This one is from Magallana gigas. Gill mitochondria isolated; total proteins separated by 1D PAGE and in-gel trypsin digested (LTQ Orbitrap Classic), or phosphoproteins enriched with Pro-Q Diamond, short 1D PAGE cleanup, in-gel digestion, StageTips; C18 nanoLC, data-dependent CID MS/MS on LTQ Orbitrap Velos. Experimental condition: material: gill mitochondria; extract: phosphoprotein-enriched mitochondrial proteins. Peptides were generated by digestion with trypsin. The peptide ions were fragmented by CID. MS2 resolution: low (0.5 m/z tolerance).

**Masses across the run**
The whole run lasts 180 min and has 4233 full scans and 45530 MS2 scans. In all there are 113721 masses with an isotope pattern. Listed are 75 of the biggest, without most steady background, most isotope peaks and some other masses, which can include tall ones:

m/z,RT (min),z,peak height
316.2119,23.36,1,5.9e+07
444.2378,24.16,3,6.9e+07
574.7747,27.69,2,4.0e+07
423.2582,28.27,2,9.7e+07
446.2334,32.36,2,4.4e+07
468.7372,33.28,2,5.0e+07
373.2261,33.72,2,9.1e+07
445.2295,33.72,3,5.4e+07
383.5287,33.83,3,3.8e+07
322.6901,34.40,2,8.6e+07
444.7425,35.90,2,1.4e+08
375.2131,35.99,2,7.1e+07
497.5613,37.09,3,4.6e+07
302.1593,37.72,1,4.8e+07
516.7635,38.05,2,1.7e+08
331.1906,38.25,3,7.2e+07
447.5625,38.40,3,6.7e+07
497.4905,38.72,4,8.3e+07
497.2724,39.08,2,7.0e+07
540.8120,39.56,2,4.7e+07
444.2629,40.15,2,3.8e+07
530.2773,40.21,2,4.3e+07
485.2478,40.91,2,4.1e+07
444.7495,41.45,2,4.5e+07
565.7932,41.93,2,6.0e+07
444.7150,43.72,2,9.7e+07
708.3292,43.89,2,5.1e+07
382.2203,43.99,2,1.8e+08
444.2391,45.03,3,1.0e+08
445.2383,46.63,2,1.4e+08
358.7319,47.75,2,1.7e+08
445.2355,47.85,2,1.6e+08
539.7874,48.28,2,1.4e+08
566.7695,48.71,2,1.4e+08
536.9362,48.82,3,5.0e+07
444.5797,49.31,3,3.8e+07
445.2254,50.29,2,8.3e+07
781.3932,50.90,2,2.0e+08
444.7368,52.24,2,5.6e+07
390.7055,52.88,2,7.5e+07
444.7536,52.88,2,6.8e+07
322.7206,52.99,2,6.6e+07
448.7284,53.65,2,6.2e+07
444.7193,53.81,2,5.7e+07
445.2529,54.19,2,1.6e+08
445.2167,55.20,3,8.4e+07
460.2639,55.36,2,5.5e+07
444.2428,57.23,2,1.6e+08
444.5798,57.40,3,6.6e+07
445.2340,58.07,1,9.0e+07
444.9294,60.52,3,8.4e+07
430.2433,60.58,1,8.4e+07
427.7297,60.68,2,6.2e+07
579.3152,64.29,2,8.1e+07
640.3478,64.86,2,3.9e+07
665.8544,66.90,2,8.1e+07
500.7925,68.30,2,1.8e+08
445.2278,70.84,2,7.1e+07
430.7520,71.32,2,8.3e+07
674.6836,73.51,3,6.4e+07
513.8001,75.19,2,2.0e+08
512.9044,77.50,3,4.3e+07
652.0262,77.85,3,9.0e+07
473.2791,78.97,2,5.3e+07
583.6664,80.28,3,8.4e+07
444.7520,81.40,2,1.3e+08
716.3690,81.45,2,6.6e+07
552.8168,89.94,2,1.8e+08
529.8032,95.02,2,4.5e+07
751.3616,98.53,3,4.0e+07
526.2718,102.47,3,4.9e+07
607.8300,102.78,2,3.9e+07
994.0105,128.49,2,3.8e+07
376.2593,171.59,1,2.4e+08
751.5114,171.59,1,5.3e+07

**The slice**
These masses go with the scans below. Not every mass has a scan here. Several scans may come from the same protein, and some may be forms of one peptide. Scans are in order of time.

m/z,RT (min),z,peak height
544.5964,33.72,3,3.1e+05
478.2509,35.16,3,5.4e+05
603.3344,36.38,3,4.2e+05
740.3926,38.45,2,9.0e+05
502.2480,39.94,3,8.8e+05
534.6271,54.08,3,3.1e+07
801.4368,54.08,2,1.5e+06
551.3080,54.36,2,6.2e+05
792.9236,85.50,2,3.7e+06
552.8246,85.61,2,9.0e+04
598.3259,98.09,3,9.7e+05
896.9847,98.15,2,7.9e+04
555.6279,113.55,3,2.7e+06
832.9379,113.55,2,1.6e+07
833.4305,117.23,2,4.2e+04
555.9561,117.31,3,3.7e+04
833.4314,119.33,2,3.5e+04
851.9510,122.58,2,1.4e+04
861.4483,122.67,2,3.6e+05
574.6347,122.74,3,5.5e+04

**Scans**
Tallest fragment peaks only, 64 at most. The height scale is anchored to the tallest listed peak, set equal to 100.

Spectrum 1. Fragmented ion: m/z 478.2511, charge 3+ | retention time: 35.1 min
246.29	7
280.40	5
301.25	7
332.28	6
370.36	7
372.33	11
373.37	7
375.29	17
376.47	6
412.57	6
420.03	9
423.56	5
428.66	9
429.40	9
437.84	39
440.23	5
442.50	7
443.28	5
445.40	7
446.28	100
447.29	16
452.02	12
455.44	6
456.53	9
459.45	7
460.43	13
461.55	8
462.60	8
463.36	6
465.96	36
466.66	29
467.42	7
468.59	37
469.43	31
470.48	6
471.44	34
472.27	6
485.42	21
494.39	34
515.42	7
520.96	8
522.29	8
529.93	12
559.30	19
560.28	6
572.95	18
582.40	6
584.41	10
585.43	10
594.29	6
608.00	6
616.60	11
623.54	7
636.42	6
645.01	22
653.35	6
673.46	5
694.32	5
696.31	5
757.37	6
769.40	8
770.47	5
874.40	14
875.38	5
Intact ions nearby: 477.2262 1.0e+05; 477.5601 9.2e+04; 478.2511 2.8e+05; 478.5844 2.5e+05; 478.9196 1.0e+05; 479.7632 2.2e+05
Leading candidate: SGGSTIKNEIAEAR
Confidence: 0.99
Also possible: -
Protein: Elongation factor 1-delta (A0A8W8N8R6, Magallana gigas)
Ion assignments:
m/z 246.29: y2+
m/z 375.29: y3+
m/z 376.47: y3+ M+1
m/z 437.84: b9++
m/z 446.28: y4+
m/z 447.29: y4+ M+1
m/z 465.96: y8++
m/z 485.42: b10-H2O++ or b6-H2O+
m/z 494.39: b10++
m/z 522.29: y9++
m/z 529.93: b11++
m/z 559.30: y5+
m/z 560.28: y5+ M+1
m/z 572.95: y10++
m/z 594.29: b12++
m/z 616.60: y11++
m/z 645.01: y12++
m/z 673.46: y13++
m/z 874.40: b9+
m/z 875.38: b9+ M+1

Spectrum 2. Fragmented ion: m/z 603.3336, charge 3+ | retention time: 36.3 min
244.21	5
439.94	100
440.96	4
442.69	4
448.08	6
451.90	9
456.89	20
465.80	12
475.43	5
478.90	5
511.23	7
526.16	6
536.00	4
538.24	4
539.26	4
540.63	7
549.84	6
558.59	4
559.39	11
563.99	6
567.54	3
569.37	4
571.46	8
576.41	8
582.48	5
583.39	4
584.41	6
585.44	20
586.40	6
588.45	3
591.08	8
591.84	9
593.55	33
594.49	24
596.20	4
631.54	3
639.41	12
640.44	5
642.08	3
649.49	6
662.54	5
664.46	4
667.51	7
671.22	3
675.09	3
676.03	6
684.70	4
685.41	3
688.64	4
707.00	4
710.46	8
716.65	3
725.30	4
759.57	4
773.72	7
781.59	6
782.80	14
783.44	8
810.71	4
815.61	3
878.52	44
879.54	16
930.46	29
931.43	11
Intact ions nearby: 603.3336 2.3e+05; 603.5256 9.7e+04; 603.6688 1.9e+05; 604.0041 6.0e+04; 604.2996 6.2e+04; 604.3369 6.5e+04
Leading candidate: VTKLEGGSSAPAAQAPVPK
Confidence: 0.99
Also possible: -
Protein: Elongation factor 1-delta (A0A8W8N8R6, Magallana gigas)
Ion assignments:
m/z 244.21: y2+
m/z 439.94: y9++
m/z 456.89: b10-H2O++
m/z 465.80: b10++
m/z 475.43: y10++
m/z 549.84: b12++
m/z 571.46: b5+
m/z 576.41: b13-H2O++
m/z 585.44: b13++
m/z 639.41: y6+
m/z 640.44: y6+ M+1
m/z 649.49: b14++
m/z 685.41: b7+
m/z 710.46: y7+
m/z 782.80: b17++
m/z 878.52: y9+
m/z 879.54: y9+ M+1
m/z 930.46: b10+
m/z 931.43: b10+ M+1

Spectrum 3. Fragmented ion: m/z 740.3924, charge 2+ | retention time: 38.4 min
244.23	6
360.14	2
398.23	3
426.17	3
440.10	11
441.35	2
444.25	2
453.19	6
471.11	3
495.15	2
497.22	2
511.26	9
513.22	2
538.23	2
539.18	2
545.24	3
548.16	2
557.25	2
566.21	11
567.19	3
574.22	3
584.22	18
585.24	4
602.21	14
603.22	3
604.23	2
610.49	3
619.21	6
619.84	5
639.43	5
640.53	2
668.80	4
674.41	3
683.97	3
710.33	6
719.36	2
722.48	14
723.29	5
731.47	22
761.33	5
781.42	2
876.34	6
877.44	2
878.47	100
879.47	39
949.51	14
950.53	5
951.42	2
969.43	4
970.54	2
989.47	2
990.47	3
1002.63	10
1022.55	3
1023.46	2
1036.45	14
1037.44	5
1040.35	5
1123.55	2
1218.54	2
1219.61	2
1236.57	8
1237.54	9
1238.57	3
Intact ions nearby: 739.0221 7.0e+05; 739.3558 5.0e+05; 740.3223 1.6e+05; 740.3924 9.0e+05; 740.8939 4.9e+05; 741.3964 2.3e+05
Relative to scan 2, the neutral mass is about 328.21 Da lighter. The peaks in common include that scan's y2+, y6+, y7+ and y9+. Moved by the same mass: scan 2's b10+ to 602.21 (b7+ here).
Leading candidate: LEGGSSAPAAQAPVPK
Confidence: 0.99
Also possible: -
Protein: Elongation factor 1-delta (A0A8W8N8R6, Magallana gigas)
Ion assignments:
m/z 244.23: y2+
m/z 426.17: b5-H2O+
m/z 440.10: y4+ or y9++
m/z 444.25: b5+
m/z 511.26: y5+
m/z 513.22: b6-H2O+
m/z 574.22: a7+
m/z 584.22: b7-H2O+
m/z 602.21: b7+
m/z 603.22: b7+ M+1
m/z 639.43: y6+
m/z 640.53: y6+ M+1
m/z 683.97: y15++
m/z 710.33: y7+
m/z 731.47: precursor-H2O++
m/z 781.42: y8+
m/z 878.47: y9+
m/z 879.47: y9+ M+1
m/z 949.51: y10+
m/z 950.53: y10+ M+1
m/z 969.43: b11+
m/z 970.54: b11+ M+1
m/z 1022.55: b12-H2O+
m/z 1036.45: y11+
m/z 1037.44: y11+ M+1
m/z 1040.35: b12+
m/z 1218.54: b14-H2O+
m/z 1236.57: b14+
m/z 1237.54: y14+
m/z 1238.57: y14+ M+1

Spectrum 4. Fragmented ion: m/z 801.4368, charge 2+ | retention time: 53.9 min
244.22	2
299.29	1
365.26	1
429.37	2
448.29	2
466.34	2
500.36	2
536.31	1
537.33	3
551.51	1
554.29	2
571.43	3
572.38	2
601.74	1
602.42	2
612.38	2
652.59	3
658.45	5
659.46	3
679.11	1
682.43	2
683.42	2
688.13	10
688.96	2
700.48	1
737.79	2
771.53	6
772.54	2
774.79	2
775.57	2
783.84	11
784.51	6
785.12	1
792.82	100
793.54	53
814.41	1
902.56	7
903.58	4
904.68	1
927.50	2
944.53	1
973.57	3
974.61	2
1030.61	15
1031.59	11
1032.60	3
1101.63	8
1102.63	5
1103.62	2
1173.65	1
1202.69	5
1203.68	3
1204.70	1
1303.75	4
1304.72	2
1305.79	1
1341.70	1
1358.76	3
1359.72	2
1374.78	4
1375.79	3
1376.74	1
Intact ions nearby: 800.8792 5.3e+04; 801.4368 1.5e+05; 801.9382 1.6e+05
Leading candidate: QVATTAGAMLSAAGKPK
Confidence: 0.99
Also possible: -
Protein: Uncharacterized protein (CGI_10024352, K1PZT9, Magallana gigas)
Ion assignments:
m/z 244.22: y2+
m/z 429.37: y4+
m/z 500.36: y5+
m/z 571.43: y6+
m/z 572.38: b6+
m/z 612.38: b7-NH3+
m/z 652.59: y14++
m/z 658.45: y7+
m/z 659.46: y7+ M+1
m/z 682.43: b8-H2O+
m/z 683.42: b8-NH3+
m/z 688.13: y15++
m/z 771.53: y8+
m/z 772.54: y8+ M+1
m/z 792.82: precursor-H2O++
m/z 902.56: y9+
m/z 903.58: y9+ M+1
m/z 944.53: b10+
m/z 973.57: y10+
m/z 974.61: y10+ M+1
m/z 1030.61: y11+
m/z 1031.59: b11+
m/z 1032.60: b11+ M+1
m/z 1101.63: y12+
m/z 1102.63: b12+
m/z 1103.62: b12+ M+1
m/z 1173.65: b13+
m/z 1303.75: y14+
m/z 1304.72: y14+ M+1
m/z 1358.76: b15+
m/z 1359.72: b15+ M+1
m/z 1374.78: y15+
m/z 1375.79: y15+ M+1

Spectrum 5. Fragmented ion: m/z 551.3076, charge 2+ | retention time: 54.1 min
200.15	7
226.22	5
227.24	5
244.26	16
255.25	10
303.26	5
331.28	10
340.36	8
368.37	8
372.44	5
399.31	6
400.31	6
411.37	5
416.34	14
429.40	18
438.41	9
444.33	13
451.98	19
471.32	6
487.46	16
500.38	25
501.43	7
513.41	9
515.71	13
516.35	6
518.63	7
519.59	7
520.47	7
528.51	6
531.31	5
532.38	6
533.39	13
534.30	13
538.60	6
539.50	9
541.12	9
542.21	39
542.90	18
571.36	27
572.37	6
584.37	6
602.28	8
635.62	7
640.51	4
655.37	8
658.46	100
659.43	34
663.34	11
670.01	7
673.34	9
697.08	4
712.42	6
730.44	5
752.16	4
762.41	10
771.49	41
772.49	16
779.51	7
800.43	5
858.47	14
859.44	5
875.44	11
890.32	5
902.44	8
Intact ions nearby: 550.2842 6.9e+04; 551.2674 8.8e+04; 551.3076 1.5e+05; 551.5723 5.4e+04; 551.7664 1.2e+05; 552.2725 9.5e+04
Relative to scan 4, the neutral mass is about 500.26 Da lighter. The peaks in common include that scan's y2+, y4+, y5+, y6+, y7+, y8+ and y9+. Shifted by that mass: scan 4's b10+ to 444.33 (b5+ here), b11+ to 531.31 (b6+ here), b12+ to 602.28 (b7+ here), b13+ to 673.34 (b8+ here), b15+ to 858.47 (b10+ here).
Leading candidate: AGAMLSAAGKPK
Confidence: 0.99
Also possible: -
Protein: Uncharacterized protein (CGI_10024352, K1PZT9, Magallana gigas)
Ion assignments:
m/z 200.15: b3+
m/z 226.22: y2-H2O+
m/z 227.24: y2-NH3+
m/z 244.26: y2+
m/z 303.26: a4+
m/z 331.28: b4+
m/z 372.44: y3+
m/z 411.37: y4-H2O+
m/z 416.34: a5+
m/z 429.40: y4+
m/z 444.33: b5+
m/z 451.98: y9++
m/z 487.46: y10++
m/z 500.38: y5+
m/z 501.43: y5+ M+1
m/z 513.41: b6-H2O+
m/z 531.31: b6+
m/z 542.21: precursor-H2O++
m/z 571.36: y6+
m/z 572.37: y6+ M+1
m/z 584.37: b7-H2O+
m/z 602.28: b7+
m/z 640.51: y7-H2O+
m/z 655.37: b8-H2O+
m/z 658.46: y7+
m/z 659.43: y7+ M+1
m/z 673.34: b8+
m/z 712.42: b9-H2O+
m/z 730.44: b9+
m/z 771.49: y8+
m/z 772.49: y8+ M+1
m/z 858.47: b10+
m/z 859.44: b10+ M+1
m/z 902.44: y9+

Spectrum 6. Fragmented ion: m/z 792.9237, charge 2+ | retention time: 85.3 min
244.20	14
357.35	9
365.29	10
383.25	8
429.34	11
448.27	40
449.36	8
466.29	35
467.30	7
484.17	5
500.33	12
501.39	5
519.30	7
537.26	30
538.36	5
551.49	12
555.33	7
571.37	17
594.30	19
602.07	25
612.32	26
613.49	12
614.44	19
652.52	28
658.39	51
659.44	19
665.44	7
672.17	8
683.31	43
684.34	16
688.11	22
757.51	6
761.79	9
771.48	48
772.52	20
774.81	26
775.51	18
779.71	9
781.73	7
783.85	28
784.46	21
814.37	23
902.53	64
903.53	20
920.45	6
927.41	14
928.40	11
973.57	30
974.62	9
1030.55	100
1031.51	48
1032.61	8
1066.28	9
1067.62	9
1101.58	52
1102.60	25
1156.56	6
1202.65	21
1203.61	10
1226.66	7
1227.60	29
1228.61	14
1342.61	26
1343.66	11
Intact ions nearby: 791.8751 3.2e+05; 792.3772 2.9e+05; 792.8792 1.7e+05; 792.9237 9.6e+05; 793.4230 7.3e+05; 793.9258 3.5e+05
Against scan 4, this peptide measures about 17.03 Da lighter. Shared peaks include scan 4's y7+, y8+, y9+, y10+, y11+, y12+, y14++ and y15++. Moved by the same mass: that scan's b6+ to 555.33, b10+ to 927.41, b13+ to 1156.56.
Leading candidate: (-17.03)-QVATTAGAMLSAAGKPK
Confidence: 0.99
Also possible: -
Protein: Uncharacterized protein (CGI_10024352, K1PZT9, Magallana gigas)
Ion assignments:
m/z 244.20: y2+
m/z 365.29: b4-H2O+
m/z 383.25: b4+
m/z 429.34: y4+
m/z 466.29: b5-H2O+
m/z 484.17: b5+
m/z 500.33: y5+
m/z 501.39: y5+ M+1
m/z 537.26: b6-H2O+
m/z 551.49: y12++
m/z 555.33: b6+
m/z 571.37: y6+
m/z 594.30: b7-H2O+
m/z 602.07: y13++
m/z 612.32: b7+
m/z 613.49: b7+ M+1
m/z 652.52: y14++
m/z 658.39: y7+
m/z 659.44: y7+ M+1
m/z 665.44: b8-H2O+
m/z 683.31: b8+
m/z 684.34: b8+ M+1
m/z 688.11: y15++
m/z 771.48: y8+
m/z 772.52: y8+ M+1
m/z 783.85: precursor-H2O++
m/z 814.37: b9+
m/z 902.53: y9+
m/z 903.53: y9+ M+1
m/z 927.41: b10+
m/z 928.40: b10+ M+1
m/z 973.57: y10+
m/z 974.62: y10+ M+1
m/z 1030.55: y11+
m/z 1031.51: y11+ M+1
m/z 1101.58: y12+
m/z 1102.60: y12+ M+1
m/z 1156.56: b13+
m/z 1202.65: y13+
m/z 1203.61: y13+ M+1

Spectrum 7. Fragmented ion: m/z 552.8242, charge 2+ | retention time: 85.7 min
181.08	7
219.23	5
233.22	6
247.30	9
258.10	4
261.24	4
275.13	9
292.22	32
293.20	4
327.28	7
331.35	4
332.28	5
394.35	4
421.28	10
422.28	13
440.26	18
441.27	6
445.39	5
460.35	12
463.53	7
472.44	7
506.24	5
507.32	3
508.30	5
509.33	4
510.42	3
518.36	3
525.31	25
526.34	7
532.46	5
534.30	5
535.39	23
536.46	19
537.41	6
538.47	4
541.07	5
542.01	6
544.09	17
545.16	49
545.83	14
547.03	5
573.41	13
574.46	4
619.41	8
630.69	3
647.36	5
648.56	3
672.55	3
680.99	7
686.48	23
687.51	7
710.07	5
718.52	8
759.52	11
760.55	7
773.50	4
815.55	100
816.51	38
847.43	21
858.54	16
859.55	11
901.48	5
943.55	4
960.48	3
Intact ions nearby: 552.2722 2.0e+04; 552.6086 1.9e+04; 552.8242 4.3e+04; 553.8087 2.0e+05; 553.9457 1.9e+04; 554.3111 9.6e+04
Leading candidate: VFVSNLLQGK
Confidence: 0.90
Also possible: -
Protein: Uncharacterized protein (CGI_10013932, K1PIF9, Magallana gigas)
Ion assignments:
m/z 219.23: a2+
m/z 247.30: b2+
m/z 332.28: y3+
m/z 445.39: y4+
m/z 544.09: precursor-H2O++
m/z 672.55: y6+
m/z 759.52: y7+
m/z 760.55: y7+ M+1
m/z 773.50: b7+
m/z 858.54: y8+
m/z 901.48: b8+

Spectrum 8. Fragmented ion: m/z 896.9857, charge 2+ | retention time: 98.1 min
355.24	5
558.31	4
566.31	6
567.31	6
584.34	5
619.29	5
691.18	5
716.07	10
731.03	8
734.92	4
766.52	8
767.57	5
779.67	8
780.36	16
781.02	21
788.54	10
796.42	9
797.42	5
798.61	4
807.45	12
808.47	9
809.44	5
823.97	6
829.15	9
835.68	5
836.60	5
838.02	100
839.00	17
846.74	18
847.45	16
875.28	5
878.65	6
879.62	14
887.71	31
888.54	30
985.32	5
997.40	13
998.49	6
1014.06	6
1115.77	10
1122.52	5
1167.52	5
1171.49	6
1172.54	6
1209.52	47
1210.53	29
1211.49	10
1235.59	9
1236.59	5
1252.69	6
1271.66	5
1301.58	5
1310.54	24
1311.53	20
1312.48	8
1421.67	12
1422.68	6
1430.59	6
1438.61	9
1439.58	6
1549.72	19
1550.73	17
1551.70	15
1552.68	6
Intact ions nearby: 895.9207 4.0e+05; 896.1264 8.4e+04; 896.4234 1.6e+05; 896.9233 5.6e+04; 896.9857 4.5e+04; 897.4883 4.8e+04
Leading candidate: KILQTPDYYLWQPK
Confidence: 0.99
Also possible: -
Protein: Uncharacterized protein (CGI_10024352, K1PZT9, Magallana gigas)
Ion assignments:
m/z 355.24: b3+
m/z 558.31: y4+
m/z 566.31: b5-H2O+
m/z 567.31: b5-NH3+
m/z 584.34: b5+
m/z 796.42: b7+
m/z 797.42: b7+ M+1
m/z 887.71: precursor-H2O++
m/z 997.40: y7+
m/z 998.49: y7+ M+1
m/z 1122.52: b9+
m/z 1209.52: y9+
m/z 1210.53: y9+ M+1
m/z 1235.59: b10+
m/z 1236.59: b10+ M+1
m/z 1310.54: y10+
m/z 1311.53: y10+ M+1
m/z 1421.67: b11+
m/z 1422.68: b11+ M+1
m/z 1438.61: y11+
m/z 1439.58: y11+ M+1
m/z 1549.72: b12+
m/z 1550.73: b12+ M+1
m/z 1551.70: y12+
m/z 1552.68: y12+ M+1

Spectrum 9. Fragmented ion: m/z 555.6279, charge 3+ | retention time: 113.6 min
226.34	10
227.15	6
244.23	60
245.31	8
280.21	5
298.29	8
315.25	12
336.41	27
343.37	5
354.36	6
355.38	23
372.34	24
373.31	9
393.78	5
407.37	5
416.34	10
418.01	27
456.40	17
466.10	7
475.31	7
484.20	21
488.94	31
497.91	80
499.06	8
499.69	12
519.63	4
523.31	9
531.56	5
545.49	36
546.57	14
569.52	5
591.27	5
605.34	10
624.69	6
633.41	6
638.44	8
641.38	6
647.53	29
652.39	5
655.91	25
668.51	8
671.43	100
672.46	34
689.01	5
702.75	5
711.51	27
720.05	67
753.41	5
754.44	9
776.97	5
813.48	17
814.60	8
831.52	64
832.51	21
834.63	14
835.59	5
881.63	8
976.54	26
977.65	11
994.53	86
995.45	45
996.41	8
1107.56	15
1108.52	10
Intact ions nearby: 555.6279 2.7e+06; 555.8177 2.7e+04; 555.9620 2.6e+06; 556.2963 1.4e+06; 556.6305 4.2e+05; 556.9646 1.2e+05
Compared with scan 8, this peptide measures about 128.09 Da lighter. Shifted by that mass: that scan's b5+ to 456.40 (b4+ here), b7+ to 668.51 (b6+ here), b9+ to 994.53 (b8+ here), b10+ to 1107.56 (b9+ here).
Leading candidate: ILQTPDYYLWQPK
Confidence: 0.99
Also possible: -
Protein: Uncharacterized protein (CGI_10024352, K1PZT9, Magallana gigas)
Ion assignments:
m/z 226.34: y2-H2O+
m/z 244.23: y2+
m/z 336.41: y5++
m/z 354.36: y3-H2O+
m/z 355.38: b3+
m/z 372.34: y3+
m/z 407.37: b7-H2O++
m/z 416.34: b7++
m/z 418.01: y6++
m/z 456.40: b4+
m/z 488.94: b8-H2O++
m/z 497.91: b8++
m/z 499.69: y7++
m/z 545.49: b9-H2O++
m/z 605.34: y9++
m/z 638.44: b10-H2O++
m/z 655.91: y10++
m/z 668.51: b6+
m/z 671.43: y5+
m/z 672.46: y5+ M+1
m/z 720.05: y11++
m/z 813.48: b7-H2O+
m/z 814.60: b7-H2O+ M+1
m/z 831.52: b7+
m/z 832.51: b7+ M+1
m/z 834.63: y6+
m/z 835.59: y6+ M+1
m/z 976.54: b8-H2O+
m/z 977.65: b8-H2O+ M+1
m/z 994.53: b8+
m/z 995.45: b8+ M+1
m/z 1107.56: b9+
m/z 1108.52: b9+ M+1

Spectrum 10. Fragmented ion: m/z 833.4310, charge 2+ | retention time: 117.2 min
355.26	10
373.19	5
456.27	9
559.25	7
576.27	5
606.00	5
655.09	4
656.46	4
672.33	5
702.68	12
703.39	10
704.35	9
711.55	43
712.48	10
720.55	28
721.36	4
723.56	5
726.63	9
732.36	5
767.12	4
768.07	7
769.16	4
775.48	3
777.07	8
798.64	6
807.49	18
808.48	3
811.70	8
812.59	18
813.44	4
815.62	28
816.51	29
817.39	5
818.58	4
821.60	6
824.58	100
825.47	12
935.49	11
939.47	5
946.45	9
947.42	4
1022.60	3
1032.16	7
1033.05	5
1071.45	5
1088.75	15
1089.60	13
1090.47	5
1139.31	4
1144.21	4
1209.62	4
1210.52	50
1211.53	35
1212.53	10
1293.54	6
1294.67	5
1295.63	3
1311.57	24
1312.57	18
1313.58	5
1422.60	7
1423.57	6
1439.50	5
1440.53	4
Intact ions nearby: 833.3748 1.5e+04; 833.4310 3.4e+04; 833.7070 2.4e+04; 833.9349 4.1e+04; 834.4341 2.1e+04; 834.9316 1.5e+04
Leading candidate: ILQTPDYYLWQ(+0.98)PK
Confidence: 0.98
Also possible: -
Protein: Uncharacterized protein (CGI_10024352, K1PZT9, Magallana gigas)
Ion assignments:
m/z 355.26: b3+
m/z 373.19: y3+
m/z 456.27: b4+
m/z 559.25: y4+
m/z 606.00: y9++
m/z 656.46: y10++
m/z 672.33: y5+
m/z 711.55: y11-H2O++
m/z 720.55: y11++
m/z 777.07: y12++
m/z 824.58: precursor-H2O++
m/z 1210.52: y9+
m/z 1211.53: y9+ M+1
m/z 1311.57: y10+
m/z 1312.57: y10+ M+1

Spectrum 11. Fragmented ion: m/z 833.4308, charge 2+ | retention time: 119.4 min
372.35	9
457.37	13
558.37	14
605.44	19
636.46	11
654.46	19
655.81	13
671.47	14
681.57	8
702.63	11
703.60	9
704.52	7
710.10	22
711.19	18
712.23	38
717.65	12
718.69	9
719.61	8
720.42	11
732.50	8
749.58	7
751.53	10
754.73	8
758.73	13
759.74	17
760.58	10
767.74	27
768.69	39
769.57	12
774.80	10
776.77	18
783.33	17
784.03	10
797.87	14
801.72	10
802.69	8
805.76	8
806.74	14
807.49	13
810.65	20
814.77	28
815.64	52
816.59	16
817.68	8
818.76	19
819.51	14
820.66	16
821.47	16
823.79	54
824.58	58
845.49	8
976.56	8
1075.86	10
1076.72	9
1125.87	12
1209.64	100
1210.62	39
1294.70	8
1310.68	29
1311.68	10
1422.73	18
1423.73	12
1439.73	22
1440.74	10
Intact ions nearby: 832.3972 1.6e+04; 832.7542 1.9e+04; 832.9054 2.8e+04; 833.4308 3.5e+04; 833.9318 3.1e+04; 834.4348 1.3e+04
Relative to scan 9, the neutral mass is about 0.99 Da heavier. Recurring here: that scan's y3+, y5+, y9++ and y11++.
Leading candidate: ILQ(+0.98)TPDYYLWQPK
Confidence: 0.99
Also possible: -
Protein: Uncharacterized protein (CGI_10024352, K1PZT9, Magallana gigas)
Ion assignments:
m/z 372.35: y3+
m/z 457.37: b4+
m/z 558.37: y4+
m/z 605.44: y9++
m/z 671.47: y5+
m/z 720.42: y11++
m/z 824.58: precursor-H2O++
m/z 1209.64: y9+
m/z 1210.62: y9+ M+1
m/z 1294.70: b10+
m/z 1310.68: y10+
m/z 1311.68: y10+ M+1
m/z 1422.73: b11+
m/z 1423.73: b11+ M+1
m/z 1439.73: y11+
m/z 1440.74: y11+ M+1

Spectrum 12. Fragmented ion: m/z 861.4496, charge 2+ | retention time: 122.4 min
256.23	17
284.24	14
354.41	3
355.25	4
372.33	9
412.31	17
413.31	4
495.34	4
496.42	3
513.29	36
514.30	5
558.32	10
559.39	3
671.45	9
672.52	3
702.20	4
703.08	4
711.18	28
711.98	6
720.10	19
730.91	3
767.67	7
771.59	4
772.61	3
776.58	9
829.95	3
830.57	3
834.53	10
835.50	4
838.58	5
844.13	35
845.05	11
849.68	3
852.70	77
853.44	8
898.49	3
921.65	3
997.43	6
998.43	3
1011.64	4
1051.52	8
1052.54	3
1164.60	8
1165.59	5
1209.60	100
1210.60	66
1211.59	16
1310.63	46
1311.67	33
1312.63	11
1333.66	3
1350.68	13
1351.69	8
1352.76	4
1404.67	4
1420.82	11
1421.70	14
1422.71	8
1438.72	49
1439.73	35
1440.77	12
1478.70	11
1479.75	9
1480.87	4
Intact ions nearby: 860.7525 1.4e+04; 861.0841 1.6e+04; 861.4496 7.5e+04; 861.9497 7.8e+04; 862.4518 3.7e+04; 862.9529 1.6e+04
Compared with scan 9, the neutral mass is about 57.02 Da heavier. Shared peaks include that scan's y3+, y5+, y6+ and y11++. Moved by the same mass: that scan's b3+ to 412.31, b4+ to 513.29, b8+ to 1051.52, b9+ to 1164.60.
Leading candidate: (+57.02)-ILQTPDYYLWQPK
Confidence: 0.80
Also possible: another sequence or form, probability 0.20
Protein: Uncharacterized protein (CGI_10024352, K1PZT9, Magallana gigas), if the peptide is right
Ion assignments:
m/z 256.23: a2+
m/z 284.24: b2+
m/z 355.25: y3-NH3+
m/z 372.33: y3+
m/z 412.31: b3+
m/z 413.31: b3+ M+1
m/z 495.34: b4-H2O+
m/z 513.29: b4+
m/z 514.30: b4+ M+1
m/z 558.32: y4+
m/z 559.39: y4+ M+1
m/z 671.45: y5+
m/z 672.52: y5+ M+1
m/z 720.10: y11++
m/z 776.58: y12++
m/z 834.53: y6+
m/z 835.50: y6+ M+1
m/z 852.70: precursor-H2O++
m/z 997.43: y7+
m/z 998.43: y7+ M+1
m/z 1051.52: b8+
m/z 1052.54: b8+ M+1
m/z 1164.60: b9+
m/z 1165.59: b9+ M+1
m/z 1209.60: y9+
m/z 1210.60: y9+ M+1
m/z 1310.63: y10+
m/z 1311.67: y10+ M+1
m/z 1333.66: b10-NH3+
m/z 1350.68: b10+
m/z 1351.69: b10+ M+1
m/z 1421.70: y11-NH3+
m/z 1422.71: y11-NH3+ M+1
m/z 1438.72: y11+
m/z 1439.73: y11+ M+1
m/z 1478.70: b11+
m/z 1479.75: b11+ M+1

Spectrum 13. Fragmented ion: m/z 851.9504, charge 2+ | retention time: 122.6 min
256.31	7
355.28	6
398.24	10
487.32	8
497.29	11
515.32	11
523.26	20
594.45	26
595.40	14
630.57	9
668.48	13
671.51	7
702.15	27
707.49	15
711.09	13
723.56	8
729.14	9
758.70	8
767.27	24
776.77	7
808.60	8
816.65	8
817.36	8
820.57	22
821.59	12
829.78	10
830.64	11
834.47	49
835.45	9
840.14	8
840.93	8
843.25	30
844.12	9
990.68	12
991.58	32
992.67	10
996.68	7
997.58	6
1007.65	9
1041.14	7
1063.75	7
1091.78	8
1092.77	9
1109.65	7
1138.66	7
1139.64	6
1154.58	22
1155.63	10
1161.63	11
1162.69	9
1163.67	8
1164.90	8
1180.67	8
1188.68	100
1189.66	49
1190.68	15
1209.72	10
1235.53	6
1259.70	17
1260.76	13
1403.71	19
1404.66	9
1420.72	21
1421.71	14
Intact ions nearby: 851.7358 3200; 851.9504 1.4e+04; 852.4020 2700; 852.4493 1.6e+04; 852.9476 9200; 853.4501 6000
Leading candidate: AVSWAPTGLLLATC(+57.02)SR
Confidence: 0.99
Also possible: -
Protein: Probable cytosolic iron-sulfur protein assembly protein CIAO1 homolog (A0A8W8N2N9, Magallana gigas)
Ion assignments:
m/z 487.32: a5+
m/z 497.29: b5-H2O+
m/z 515.32: b5+
m/z 523.26: y4+
m/z 594.45: y5+ or b6-H2O+
m/z 630.57: y12++
m/z 707.49: y6+
m/z 723.56: y13++
m/z 767.27: y14++
m/z 816.65: y15++
m/z 820.57: y7+
m/z 821.59: y7+ M+1
m/z 843.25: precursor-H2O++
m/z 990.68: y9+
m/z 996.68: b10+
m/z 1109.65: b11+
m/z 1180.67: b12+
m/z 1188.68: y11+
m/z 1189.66: y11+ M+1
m/z 1259.70: y12+
m/z 1260.76: y12+ M+1

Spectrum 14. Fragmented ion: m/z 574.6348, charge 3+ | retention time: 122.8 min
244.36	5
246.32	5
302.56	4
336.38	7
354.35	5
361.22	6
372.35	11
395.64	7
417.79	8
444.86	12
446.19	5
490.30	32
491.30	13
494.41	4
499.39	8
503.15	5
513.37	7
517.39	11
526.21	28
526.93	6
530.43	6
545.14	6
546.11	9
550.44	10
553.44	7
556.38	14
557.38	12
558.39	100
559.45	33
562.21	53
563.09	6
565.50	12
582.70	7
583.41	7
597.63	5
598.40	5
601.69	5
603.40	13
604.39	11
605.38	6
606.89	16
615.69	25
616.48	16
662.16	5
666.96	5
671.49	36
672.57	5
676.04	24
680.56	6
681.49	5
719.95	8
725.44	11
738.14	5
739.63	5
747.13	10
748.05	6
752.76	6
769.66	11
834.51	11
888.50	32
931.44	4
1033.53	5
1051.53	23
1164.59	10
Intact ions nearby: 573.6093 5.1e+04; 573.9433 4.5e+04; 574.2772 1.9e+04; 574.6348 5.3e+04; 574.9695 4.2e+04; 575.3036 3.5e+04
Against scan 9, this peptide measures about 57.02 Da heavier. The peaks in common include scan 9's y2+, y3+, y5+, y5++, y6+, y6++, y7++ and y11++. Shifted by that mass, divided by the ion's charge: scan 9's b4+ to 513.37, b6+ to 725.44, b7+ to 888.50, b7++ to 444.86, b8+ to 1051.53.
Leading candidate: (+57.02)-ILQTPDYYLWQPK
Confidence: 0.60
Also possible: another sequence or form, probability 0.40
Protein: Uncharacterized protein (CGI_10024352, K1PZT9, Magallana gigas), if the peptide is right
Ion assignments:
m/z 244.36: y2+
m/z 336.38: y5++
m/z 372.35: y3+
m/z 417.79: y6++
m/z 444.86: b7++
m/z 499.39: y7++
m/z 513.37: b4+
m/z 517.39: b8-H2O++
m/z 526.21: b8++
m/z 558.39: y4+
m/z 559.45: y4+ M+1
m/z 666.96: b10-H2O++
m/z 671.49: y5+
m/z 672.57: y5+ M+1
m/z 676.04: b10++
m/z 719.95: y11++
m/z 725.44: b6+
m/z 834.51: y6+
m/z 888.50: b7+
m/z 1033.53: b8-H2O+
m/z 1051.53: b8+
m/z 1164.59: b9+

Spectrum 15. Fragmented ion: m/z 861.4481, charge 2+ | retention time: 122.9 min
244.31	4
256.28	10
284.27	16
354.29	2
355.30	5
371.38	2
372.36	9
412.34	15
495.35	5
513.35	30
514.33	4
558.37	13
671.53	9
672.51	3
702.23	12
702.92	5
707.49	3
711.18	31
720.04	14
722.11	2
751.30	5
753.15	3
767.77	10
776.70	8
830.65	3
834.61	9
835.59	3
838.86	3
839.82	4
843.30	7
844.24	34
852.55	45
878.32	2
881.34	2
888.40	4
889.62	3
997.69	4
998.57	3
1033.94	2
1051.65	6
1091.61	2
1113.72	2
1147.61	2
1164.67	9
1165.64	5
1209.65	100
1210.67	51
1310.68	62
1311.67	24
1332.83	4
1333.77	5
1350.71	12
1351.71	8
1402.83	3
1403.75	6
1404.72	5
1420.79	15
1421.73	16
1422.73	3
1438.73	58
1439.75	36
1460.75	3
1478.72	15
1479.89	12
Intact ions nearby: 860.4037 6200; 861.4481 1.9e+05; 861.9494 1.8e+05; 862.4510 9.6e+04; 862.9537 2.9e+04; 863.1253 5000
Against scan 9, this peptide measures about 57.02 Da heavier. The peaks in common include scan 9's y2+, y3+, y5+, y6+ and y11++. Shifted by that mass: scan 9's b3+ to 412.34, b4+ to 513.35, b7+ to 888.40, b8+ to 1051.65, b9+ to 1164.67.
Leading candidate: (+57.02)-ILQTPDYYLWQPK
Confidence: 0.75
Also possible: another sequence or form, probability 0.25
Protein: Uncharacterized protein (CGI_10024352, K1PZT9, Magallana gigas), if the peptide is right
Ion assignments:
m/z 244.31: y2+
m/z 256.28: a2+
m/z 284.27: b2+
m/z 354.29: y3-H2O+
m/z 355.30: y3-NH3+
m/z 372.36: y3+
m/z 412.34: b3+
m/z 495.35: b4-H2O+
m/z 513.35: b4+
m/z 514.33: b4+ M+1
m/z 558.37: y4+
m/z 671.53: y5+
m/z 672.51: y5+ M+1
m/z 707.49: b6-H2O+
m/z 711.18: y11-H2O++
m/z 720.04: y11++
m/z 776.70: y12++
m/z 834.61: y6+
m/z 835.59: y6+ M+1
m/z 852.55: precursor-H2O++
m/z 888.40: b7+
m/z 997.69: y7+
m/z 998.57: y7+ M+1
m/z 1051.65: b8+
m/z 1147.61: b9-NH3+
m/z 1164.67: b9+
m/z 1165.64: b9+ M+1
m/z 1209.65: y9+
m/z 1210.67: y9+ M+1
m/z 1310.68: y10+
m/z 1311.67: y10+ M+1
m/z 1332.83: b10-H2O+
m/z 1333.77: b10-NH3+
m/z 1350.71: b10+
m/z 1351.71: b10+ M+1
m/z 1420.79: y11-H2O+
m/z 1421.73: y11-NH3+
m/z 1422.73: y11-NH3+ M+1
m/z 1438.73: y11+
m/z 1439.75: y11+ M+1
m/z 1460.75: b11-H2O+
m/z 1478.72: b11+
m/z 1479.89: b11+ M+1

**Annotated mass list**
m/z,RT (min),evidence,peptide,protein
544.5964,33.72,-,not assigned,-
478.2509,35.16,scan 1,SGGSTIKNEIAEAR,Elongation factor 1-delta (A0A8W8N8R6)
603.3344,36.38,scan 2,VTKLEGGSSAPAAQAPVPK,Elongation factor 1-delta (A0A8W8N8R6)
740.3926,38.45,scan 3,LEGGSSAPAAQAPVPK,Elongation factor 1-delta (A0A8W8N8R6)
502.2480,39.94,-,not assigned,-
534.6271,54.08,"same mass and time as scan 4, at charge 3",QVATTAGAMLSAAGKPK,Uncharacterized protein (K1PZT9)
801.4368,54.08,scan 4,QVATTAGAMLSAAGKPK,Uncharacterized protein (K1PZT9)
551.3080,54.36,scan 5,AGAMLSAAGKPK,Uncharacterized protein (K1PZT9)
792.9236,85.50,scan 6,(-17.03)-QVATTAGAMLSAAGKPK,Uncharacterized protein (K1PZT9)
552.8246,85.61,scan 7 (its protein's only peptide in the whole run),VFVSNLLQGK,Uncharacterized protein (K1PIF9) (rests on one peptide)
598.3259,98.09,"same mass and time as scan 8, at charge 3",KILQTPDYYLWQPK,Uncharacterized protein (K1PZT9)
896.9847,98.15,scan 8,KILQTPDYYLWQPK,Uncharacterized protein (K1PZT9)
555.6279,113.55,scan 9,ILQTPDYYLWQPK,Uncharacterized protein (K1PZT9)
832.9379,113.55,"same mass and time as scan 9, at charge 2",ILQTPDYYLWQPK,Uncharacterized protein (K1PZT9)
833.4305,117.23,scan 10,ILQTPDYYLWQ(+0.98)PK,Uncharacterized protein (K1PZT9)
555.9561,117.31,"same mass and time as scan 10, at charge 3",ILQTPDYYLWQ(+0.98)PK,Uncharacterized protein (K1PZT9)
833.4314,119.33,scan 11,ILQ(+0.98)TPDYYLWQPK,Uncharacterized protein (K1PZT9)
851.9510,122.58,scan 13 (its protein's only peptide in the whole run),AVSWAPTGLLLATC(+57.02)SR,Probable cytosolic iron-sulfur protein assembly protein CIAO1 homolog (A0A8W8N2N9) (rests on one peptide)
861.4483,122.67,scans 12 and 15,(+57.02)-ILQTPDYYLWQPK (uncertain),"Uncharacterized protein (K1PZT9), if the peptide is right"
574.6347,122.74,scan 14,(+57.02)-ILQTPDYYLWQPK (uncertain),"Uncharacterized protein (K1PZT9), if the peptide is right"

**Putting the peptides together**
- Scans 1, 2 and 3: 3 peptides of Elongation factor 1-delta (A0A8W8N8R6, Magallana gigas). These scans cover residues 7-20 and 74-92 of its 228 residues.
- Scans 4, 5, 6, 8, 9, 10 and 11: 4 peptides of Uncharacterized protein (CGI_10024352, K1PZT9, Magallana gigas). These scans cover residues 5-21 and 36-49 of its 136 residues. Scans 12, 14 and 15 may belong here too.